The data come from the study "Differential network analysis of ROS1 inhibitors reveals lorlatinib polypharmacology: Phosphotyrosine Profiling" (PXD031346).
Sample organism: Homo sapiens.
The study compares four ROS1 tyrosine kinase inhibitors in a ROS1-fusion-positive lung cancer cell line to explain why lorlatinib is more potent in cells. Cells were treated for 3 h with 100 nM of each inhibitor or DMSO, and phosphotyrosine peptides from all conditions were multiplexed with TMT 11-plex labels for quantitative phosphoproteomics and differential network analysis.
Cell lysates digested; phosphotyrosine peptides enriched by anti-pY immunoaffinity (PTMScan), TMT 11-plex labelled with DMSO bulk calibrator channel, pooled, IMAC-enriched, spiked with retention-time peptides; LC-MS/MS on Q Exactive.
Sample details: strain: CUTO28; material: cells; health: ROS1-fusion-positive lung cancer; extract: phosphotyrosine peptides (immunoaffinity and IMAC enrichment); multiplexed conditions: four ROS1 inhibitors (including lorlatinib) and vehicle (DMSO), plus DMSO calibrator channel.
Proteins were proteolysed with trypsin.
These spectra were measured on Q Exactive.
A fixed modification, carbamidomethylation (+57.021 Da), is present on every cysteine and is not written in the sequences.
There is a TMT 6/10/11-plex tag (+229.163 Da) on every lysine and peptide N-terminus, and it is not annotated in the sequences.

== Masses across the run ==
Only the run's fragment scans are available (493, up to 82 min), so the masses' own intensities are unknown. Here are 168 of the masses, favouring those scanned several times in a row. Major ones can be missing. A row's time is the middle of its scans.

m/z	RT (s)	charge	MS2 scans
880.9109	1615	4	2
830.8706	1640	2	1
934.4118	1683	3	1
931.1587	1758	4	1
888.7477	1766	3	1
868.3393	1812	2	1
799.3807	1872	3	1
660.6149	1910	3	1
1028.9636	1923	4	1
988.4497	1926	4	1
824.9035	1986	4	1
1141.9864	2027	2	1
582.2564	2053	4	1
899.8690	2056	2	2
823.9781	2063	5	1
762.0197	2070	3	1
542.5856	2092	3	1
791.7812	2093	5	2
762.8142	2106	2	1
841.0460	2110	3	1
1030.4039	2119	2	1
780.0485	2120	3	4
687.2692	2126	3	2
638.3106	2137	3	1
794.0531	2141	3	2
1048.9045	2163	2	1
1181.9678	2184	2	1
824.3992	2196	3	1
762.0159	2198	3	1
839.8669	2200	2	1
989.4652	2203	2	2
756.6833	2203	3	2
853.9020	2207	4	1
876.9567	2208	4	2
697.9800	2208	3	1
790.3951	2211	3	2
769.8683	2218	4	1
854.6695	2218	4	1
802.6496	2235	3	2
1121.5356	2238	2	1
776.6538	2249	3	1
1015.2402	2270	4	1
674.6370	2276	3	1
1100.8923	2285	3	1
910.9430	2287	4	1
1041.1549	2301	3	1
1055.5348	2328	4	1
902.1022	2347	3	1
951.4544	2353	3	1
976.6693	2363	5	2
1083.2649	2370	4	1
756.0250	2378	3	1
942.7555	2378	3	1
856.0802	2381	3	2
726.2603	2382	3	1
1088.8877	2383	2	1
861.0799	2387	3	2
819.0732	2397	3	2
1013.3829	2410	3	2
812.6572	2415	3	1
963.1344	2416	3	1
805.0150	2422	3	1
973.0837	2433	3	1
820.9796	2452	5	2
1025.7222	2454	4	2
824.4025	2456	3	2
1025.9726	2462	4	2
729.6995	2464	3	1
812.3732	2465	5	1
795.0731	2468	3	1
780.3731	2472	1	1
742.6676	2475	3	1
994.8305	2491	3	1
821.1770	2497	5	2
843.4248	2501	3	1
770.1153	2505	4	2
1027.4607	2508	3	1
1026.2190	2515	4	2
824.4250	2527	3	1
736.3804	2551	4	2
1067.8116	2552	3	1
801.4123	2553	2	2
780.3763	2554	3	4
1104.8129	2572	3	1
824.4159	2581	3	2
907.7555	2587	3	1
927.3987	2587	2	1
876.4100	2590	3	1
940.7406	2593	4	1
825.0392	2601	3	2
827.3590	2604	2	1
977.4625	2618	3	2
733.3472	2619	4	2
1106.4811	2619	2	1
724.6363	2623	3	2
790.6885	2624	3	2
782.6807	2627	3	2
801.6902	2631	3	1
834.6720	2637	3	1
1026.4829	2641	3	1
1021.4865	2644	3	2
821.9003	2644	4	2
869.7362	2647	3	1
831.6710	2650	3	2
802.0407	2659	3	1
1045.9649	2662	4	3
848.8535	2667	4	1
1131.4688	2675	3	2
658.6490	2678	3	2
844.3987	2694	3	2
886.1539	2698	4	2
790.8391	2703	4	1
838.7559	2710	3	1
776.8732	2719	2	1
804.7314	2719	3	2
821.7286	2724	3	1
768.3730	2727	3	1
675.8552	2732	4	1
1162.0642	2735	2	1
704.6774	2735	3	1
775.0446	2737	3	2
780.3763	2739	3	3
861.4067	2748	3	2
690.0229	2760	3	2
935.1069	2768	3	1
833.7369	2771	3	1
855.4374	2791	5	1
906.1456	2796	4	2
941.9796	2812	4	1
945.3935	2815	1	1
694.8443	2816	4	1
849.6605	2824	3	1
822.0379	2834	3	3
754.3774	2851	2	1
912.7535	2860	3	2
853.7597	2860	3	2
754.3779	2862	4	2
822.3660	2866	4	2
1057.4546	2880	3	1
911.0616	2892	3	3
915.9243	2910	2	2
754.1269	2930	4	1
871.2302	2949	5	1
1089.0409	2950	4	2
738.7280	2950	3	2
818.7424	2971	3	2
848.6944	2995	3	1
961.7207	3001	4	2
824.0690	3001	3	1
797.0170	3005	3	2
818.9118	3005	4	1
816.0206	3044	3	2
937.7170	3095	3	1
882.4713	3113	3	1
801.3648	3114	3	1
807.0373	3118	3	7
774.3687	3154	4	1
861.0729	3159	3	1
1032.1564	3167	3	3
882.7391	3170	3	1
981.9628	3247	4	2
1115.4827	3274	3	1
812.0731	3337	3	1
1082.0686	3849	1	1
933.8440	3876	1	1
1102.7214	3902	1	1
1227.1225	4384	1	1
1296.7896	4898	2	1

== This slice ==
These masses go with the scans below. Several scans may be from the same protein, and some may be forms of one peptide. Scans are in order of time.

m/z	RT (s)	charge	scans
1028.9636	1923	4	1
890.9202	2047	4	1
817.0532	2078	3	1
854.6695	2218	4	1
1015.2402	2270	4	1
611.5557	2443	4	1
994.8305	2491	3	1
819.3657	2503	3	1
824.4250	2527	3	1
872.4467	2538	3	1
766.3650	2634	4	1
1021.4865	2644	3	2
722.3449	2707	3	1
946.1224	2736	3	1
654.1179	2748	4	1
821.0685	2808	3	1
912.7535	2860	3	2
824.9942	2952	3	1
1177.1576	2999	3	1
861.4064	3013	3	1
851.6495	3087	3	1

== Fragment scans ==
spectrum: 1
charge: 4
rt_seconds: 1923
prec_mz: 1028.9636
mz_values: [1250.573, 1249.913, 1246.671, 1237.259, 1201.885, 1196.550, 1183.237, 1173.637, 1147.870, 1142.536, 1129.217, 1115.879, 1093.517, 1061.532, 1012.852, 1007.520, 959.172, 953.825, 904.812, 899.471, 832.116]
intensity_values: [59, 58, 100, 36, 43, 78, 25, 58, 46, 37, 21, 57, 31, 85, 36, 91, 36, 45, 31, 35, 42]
Putative peptide: unassigned

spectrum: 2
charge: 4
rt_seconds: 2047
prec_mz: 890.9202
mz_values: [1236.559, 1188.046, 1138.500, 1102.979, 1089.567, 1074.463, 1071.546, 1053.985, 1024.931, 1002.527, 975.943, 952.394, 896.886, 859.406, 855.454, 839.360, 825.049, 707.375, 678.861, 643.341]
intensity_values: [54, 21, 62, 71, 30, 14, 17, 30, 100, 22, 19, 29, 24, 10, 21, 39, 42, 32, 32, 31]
Putative peptide: HSLSSGGFSPVAGVGAQDGDY(ph)QRPHSAQPADR
Posterior probability: 80%
Other contenders: HSLSSGGFSPVAGVGAQDGDYQRPHS(ph)AQPADR, 10%
The doubt is over which residue is modified.
Explained peaks (best match): 839.36 y14^2 | 896.89 y15^2 | 1024.93 y18^2 | 1074.46 y19^2 | 1102.98 y20^2 | 1138.50 y21^2 | 1188.05 y22^2 | 1236.56 y23^2 | 855.45 b7 | 1002.53 b8 | 1089.57 b9 | 643.34 b11^2 | 678.86 b12^2 | 707.38 b13^2 | 952.39 y16-NH3^2 | 1071.55 b9-H2O

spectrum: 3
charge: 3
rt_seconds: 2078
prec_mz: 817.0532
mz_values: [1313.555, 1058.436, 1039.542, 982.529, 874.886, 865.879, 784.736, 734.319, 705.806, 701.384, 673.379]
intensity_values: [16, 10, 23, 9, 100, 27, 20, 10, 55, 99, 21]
Putative peptide: AGASGQPPSGPPGTGNEY(ph)GVSPR
Posterior probability: 60%
Other contenders: none of these, 40%
Explained peaks: 1058.44 y9 | 1313.56 y12 | 705.81 y13^2 | 734.32 y14^2 | 874.89 y17^2 | 701.38 b6 | 982.53 b9 | 1039.54 b10 | 865.88 y17-H2O^2

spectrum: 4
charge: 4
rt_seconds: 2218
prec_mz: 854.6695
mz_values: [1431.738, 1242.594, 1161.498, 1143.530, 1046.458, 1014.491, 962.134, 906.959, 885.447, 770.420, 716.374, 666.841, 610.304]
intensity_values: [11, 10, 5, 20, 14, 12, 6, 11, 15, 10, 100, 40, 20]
Putative peptide: GRPTPTY(ph)HLVPNTSQSQVEEDVSSPPQR
Posterior probability: 70%
Other contenders: GRPT(ph)PTYHLVPNTSQSQVEEDVSSPPQR, 15%; none of these, 15%
The doubt is over which residue is modified.
Explained peaks (best match): 770.42 y7 | 885.45 y8 | 1014.49 y9 | 1143.53 y10 | 1242.59 y11 | 610.30 b8^2 | 666.84 b9^2 | 1431.74 b10 | 716.37 b10^2 | 906.96 b14-H2O^2

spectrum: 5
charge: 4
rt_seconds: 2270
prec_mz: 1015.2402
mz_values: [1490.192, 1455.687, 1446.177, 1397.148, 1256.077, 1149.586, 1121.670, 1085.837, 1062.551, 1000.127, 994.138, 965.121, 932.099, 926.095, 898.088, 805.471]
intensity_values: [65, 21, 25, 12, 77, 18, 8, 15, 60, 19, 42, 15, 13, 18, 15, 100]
Putative peptide: Y(ph)RPENTPEPVSTSVSHYGAEPTTVSPCPSSSAK
Posterior probability: 20%
Other contenders: YRPENTPEPVSTSVSHY(ph)GAEPTTVSPCPSSSAK, 20%; YRPENT(ph)PEPVSTSVSHYGAEPTTVSPCPSSSAK, 10%; none of these, 50%
The doubt is over which residue is modified.
Explained peaks (best match): 805.47 y6 | 1062.55 y8 | 1149.59 y9 | 1256.08 b20^2 | 1397.15 b23-NH3^2 | 1446.18 b24-H2O^2 | 1490.19 b25-NH3^2

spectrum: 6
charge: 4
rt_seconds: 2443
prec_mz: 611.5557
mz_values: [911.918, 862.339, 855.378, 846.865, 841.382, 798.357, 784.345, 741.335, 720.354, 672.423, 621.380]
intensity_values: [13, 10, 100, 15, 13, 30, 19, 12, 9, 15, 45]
Putative peptide: SLLEGQEDHY(ph)NNLSASK
Posterior probability: 90%
Explained peaks: 621.38 y4 | 672.42 b4 | 741.34 b10^2 | 798.36 b11^2 | 855.38 b12^2 | 911.92 b13^2 | 846.87 b12-NH3^2

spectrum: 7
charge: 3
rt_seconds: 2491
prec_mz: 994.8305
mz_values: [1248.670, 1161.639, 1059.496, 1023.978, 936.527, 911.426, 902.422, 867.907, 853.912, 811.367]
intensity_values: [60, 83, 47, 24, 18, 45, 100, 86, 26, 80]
Putative peptide: MKDCEY(ph)QQISPGAAPLPASPGAR
Posterior probability: 60%
Other contenders: none of these, 40%
Explained peaks: 936.53 y10 | 1161.64 y13 | 1248.67 y14 | 811.37 b8^2 | 867.91 b9^2 | 911.43 b10^2 | 1023.98 b13^2 | 1059.50 b14^2 | 902.42 b10-H2O^2

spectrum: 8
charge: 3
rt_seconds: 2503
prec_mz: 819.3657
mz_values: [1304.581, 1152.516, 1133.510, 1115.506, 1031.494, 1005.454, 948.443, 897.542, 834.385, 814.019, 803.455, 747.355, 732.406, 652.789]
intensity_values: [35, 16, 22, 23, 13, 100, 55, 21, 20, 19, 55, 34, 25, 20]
Putative peptide: LQSSSASY(ph)GGGFGGGSCQLGGGR
Posterior probability: 75%
Other contenders: LQSSSAS(ph)YGGGFGGGSCQLGGGR, 10%
The doubt is over which residue is modified.
Explained peaks (best match): 747.36 y7 | 834.39 y8 | 948.44 y10 | 1005.45 y11 | 1152.52 y12 | 732.41 b5 | 803.46 b6 | 1133.51 b8 | 1304.58 b11 | 1115.51 b8-H2O

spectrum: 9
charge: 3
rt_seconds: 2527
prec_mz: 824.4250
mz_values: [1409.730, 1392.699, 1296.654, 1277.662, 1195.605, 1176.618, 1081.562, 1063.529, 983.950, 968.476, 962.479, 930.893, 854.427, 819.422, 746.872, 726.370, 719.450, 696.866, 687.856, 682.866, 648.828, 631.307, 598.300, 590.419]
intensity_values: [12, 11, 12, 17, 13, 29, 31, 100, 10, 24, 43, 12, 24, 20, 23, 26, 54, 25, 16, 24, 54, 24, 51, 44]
Putative peptide: unidentified

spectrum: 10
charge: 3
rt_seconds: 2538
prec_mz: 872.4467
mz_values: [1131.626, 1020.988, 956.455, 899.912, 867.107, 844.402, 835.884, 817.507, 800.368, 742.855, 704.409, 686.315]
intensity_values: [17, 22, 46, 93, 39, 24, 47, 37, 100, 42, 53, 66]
Putative peptide: ARQY(ph)TSPEEIDAQLQAEK
Posterior probability: 85%
Other contenders: none of these, 15%
Explained peaks: 704.41 y4 | 817.51 y5 | 1131.63 y8 | 686.32 b9^2 | 742.86 b10^2 | 800.37 b11^2 | 835.88 b12^2 | 899.91 b13^2 | 956.46 b14^2

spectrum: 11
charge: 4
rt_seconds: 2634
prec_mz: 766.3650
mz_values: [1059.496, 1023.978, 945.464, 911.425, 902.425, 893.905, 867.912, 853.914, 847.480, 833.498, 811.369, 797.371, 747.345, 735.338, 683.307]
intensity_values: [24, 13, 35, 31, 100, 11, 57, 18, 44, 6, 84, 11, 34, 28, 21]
Putative peptide: MKDCEY(ph)QQISPGAAPLPAS(ph)PGAR
Posterior probability: 90%
Explained peaks: 945.46 y9 | 833.50 b3 | 683.31 b6^2 | 747.35 b7^2 | 811.37 b8^2 | 867.91 b9^2 | 911.43 b10^2 | 1023.98 b13^2 | 1059.50 b14^2 | 847.48 y9-H3PO4 | 902.43 b10-H2O^2

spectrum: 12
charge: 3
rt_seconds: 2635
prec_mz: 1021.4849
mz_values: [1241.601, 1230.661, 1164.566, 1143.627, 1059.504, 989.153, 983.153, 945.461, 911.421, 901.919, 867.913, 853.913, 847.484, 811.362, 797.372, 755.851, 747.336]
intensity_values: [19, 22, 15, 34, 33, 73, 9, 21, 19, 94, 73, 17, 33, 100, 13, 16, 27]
The same neutral mass as scan 11, at another charge and at about the same time. Shared peaks include scan 11's b7^2, b8^2, b9^2, b10^2, b14^2 and y9.
Putative peptide: MKDCEY(ph)QQISPGAAPLPAS(ph)PGAR
Posterior probability: 90%
Explained peaks: 945.46 y9 | 1241.60 y13 | 747.34 b7^2 | 811.36 b8^2 | 867.91 b9^2 | 911.42 b10^2 | 1059.50 b14^2 | 1164.57 b16^2 | 847.48 y9-H3PO4 | 1143.63 y13-H3PO4 | 1230.66 y14-H3PO4

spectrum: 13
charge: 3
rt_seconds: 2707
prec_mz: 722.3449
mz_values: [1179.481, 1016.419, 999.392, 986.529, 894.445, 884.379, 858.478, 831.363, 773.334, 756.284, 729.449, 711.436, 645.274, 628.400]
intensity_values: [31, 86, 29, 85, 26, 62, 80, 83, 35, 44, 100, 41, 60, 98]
Putative peptide: VADLTEQYNEQY(ph)GAVR
Posterior probability: 90%
Explained peaks: 645.27 y5 | 773.33 y6 | 1016.42 y8 | 1179.48 y9 | 858.48 b6 | 986.53 b7 | 999.39 y8-NH3

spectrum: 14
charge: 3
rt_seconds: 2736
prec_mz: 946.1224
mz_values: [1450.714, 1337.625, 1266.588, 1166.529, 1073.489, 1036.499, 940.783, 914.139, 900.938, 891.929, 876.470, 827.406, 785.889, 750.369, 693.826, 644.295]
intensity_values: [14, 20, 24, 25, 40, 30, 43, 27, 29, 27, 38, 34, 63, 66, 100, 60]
Putative peptide: NREGLNY(ph)MVLATECGQGEEK
Posterior probability: 90%
Explained peaks: 876.47 y6 | 1036.50 y7 | 1266.59 y9 | 1337.63 y10 | 1450.71 y11 | 644.30 b8^2 | 693.83 b9^2 | 750.37 b10^2 | 785.89 b11^2 | 900.94 b13^2 | 1073.49 b16^2 | 1166.53 b18^2 | 827.41 b12-H2O^2 | 891.93 b13-H2O^2

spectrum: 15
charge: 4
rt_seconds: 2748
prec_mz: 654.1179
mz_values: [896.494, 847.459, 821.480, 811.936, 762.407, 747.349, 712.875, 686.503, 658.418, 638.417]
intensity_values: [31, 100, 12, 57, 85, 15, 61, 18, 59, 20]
Putative peptide: VKPPEGY(ph)DVVAVYPNAK
Posterior probability: 90%
Explained peaks: 658.42 y4 | 821.48 y5 | 686.50 b2 | 712.88 b8^2 | 762.41 b9^2 | 811.94 b10^2 | 847.46 b11^2

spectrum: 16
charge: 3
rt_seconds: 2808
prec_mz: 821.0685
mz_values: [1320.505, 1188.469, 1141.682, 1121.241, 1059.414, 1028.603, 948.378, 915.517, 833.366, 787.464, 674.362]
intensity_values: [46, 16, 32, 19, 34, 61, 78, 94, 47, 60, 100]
Putative peptide: TSQQLQLIDEQDSY(ph)IQSR
Posterior probability: 90%
Explained peaks: 833.37 y6 | 948.38 y7 | 1320.51 y10 | 674.36 b4 | 787.46 b5 | 915.52 b6 | 1028.60 b7 | 1141.68 b8 | 1059.41 y8-NH3 | 1188.47 y9-NH3

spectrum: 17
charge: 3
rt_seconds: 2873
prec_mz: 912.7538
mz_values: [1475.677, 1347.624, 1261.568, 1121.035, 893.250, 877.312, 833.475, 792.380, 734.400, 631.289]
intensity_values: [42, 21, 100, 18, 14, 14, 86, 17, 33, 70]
Putative peptide: VGQGYVY(ph)EAAQPEQDEYDIPR
Posterior probability: 90%
Explained peaks: 792.38 y6 | 1261.57 y10 | 631.29 y10^2 | 734.40 b5 | 833.48 b6 | 1347.62 b10 | 1475.68 b11

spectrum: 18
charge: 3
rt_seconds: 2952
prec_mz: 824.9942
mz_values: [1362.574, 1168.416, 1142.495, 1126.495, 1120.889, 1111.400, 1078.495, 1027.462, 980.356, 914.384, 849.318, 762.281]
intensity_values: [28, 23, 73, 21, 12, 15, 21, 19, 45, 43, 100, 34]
Putative peptide: SM(ox)GYDDLDYGMMSDY(ph)GTAR
Posterior probability: 90%
Explained peaks: 762.28 y6 | 849.32 y7 | 980.36 y8 | 1111.40 y9 | 1168.42 y10 | 914.38 b6 | 1027.46 b7 | 1142.50 b8 | 1362.57 b10 | 1078.50 b8-CH4SO

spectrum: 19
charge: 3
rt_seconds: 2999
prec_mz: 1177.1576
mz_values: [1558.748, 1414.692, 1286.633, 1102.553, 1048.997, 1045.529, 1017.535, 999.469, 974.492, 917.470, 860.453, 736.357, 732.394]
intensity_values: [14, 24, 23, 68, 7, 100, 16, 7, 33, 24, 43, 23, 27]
Putative peptide: FPSGNQGGAGPSQGSGGGTGGS(ph)VYTEDNDDDLYG
Posterior probability: 20%
Other contenders: FPSGNQGGAGPSQGSGGGT(ph)GGSVYTEDNDDDLYG, 15%; FPSGNQGGAGPSQGSGGGTGGSVYT(ph)EDNDDDLYG, 15%; FPSGNQGGAGPSQGSGGGTGGSVYTEDNDDDLY(ph)G, 15%; none of these, 35%
The doubt is over which residue is modified.
Explained peaks (best match): 732.39 b5 | 860.45 b6 | 917.47 b7 | 974.49 b8 | 1045.53 b9 | 1102.55 b10 | 1286.63 b12 | 1414.69 b13 | 1558.75 b15 | 1017.54 a9

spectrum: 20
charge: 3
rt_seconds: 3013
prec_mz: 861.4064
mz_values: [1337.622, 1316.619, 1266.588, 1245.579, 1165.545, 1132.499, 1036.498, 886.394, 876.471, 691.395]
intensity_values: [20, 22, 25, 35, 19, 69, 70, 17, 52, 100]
Compared with scan 14, the neutral mass is about 254.15 Da lighter. The peaks in common include scan 14's y6, y7, y9 and y10.
Putative peptide: EGLNY(ph)M(ox)VLATECGQGEEK
Posterior probability: 90%
Explained peaks: 876.47 y6 | 1036.50 y7 | 1165.55 y8 | 1266.59 y9 | 1337.62 y10 | 886.39 b5 | 1132.50 b7 | 1245.58 b8 | 1316.62 b9

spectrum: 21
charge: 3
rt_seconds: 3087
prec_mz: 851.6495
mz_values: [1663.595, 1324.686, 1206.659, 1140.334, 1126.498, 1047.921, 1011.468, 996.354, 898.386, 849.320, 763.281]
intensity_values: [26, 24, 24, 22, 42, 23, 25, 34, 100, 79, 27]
Putative peptide: SMGYDDLDY(ph)GMM(ox)SDY(ph)GTAR
Posterior probability: 90%
Explained peaks: 849.32 y7 | 996.35 y8 | 898.39 b6 | 1011.47 b7 | 1126.50 b8

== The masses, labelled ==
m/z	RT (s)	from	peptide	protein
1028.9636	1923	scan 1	no label	-
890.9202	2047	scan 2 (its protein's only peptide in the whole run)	HSLSSGGFSPVAGVGAQDGDY(ph)QRPHSAQPADR (site uncertain)	DCBLD1 (rests on one peptide)
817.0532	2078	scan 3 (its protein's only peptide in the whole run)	AGASGQPPSGPPGTGNEY(ph)GVSPR (uncertain)	JCAD, if the peptide is right (rests on one peptide)
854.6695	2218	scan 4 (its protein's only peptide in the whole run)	GRPTPTY(ph)HLVPNTSQSQVEEDVSSPPQR (site uncertain)	SLC7A6 (rests on one peptide)
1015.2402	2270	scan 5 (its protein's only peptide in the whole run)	Y(ph)RPENTPEPVSTSVSHYGAEPTTVSPCPSSSAK (only a guess)	YES1, if the peptide is right (rests on one peptide)
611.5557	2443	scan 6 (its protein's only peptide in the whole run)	SLLEGQEDHY(ph)NNLSASK	KRT19 (or a close relative) (rests on one peptide)
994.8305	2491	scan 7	MKDCEY(ph)QQISPGAAPLPASPGAR (uncertain)	ZDHHC18, if the peptide is right
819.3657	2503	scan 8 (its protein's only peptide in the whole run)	LQSSSASY(ph)GGGFGGGSCQLGGGR (site uncertain)	KRT13 (or a close relative), a contaminant (rests on one peptide)
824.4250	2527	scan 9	no label	-
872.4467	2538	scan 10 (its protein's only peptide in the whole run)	ARQY(ph)TSPEEIDAQLQAEK	PDAP1 (rests on one peptide)
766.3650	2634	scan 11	MKDCEY(ph)QQISPGAAPLPAS(ph)PGAR	ZDHHC18
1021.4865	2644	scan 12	MKDCEY(ph)QQISPGAAPLPAS(ph)PGAR	ZDHHC18
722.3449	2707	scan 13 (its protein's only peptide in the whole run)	VADLTEQYNEQY(ph)GAVR	RBM4 (rests on one peptide)
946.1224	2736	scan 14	NREGLNY(ph)MVLATECGQGEEK	ROS1
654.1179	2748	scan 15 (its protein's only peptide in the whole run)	VKPPEGY(ph)DVVAVYPNAK	PDLIM4 (rests on one peptide)
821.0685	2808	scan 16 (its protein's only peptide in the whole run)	TSQQLQLIDEQDSY(ph)IQSR	STX5 (rests on one peptide)
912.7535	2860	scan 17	VGQGYVY(ph)EAAQPEQDEYDIPR	BCAR1
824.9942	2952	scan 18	SM(ox)GYDDLDYGMMSDY(ph)GTAR	CTNND1
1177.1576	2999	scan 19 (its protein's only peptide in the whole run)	FPSGNQGGAGPSQGSGGGTGGS(ph)VYTEDNDDDLYG (only a guess)	VCP, if the peptide is right (rests on one peptide)
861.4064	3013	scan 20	EGLNY(ph)M(ox)VLATECGQGEEK	ROS1
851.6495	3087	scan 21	SMGYDDLDY(ph)GMM(ox)SDY(ph)GTAR	CTNND1

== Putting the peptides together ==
- Scans 14 and 20: 2 peptides of Proto-oncogene tyrosine-protein kinase ROS (ROS1, P08922). These scans cover residues 2268-2287 of its 2347 residues.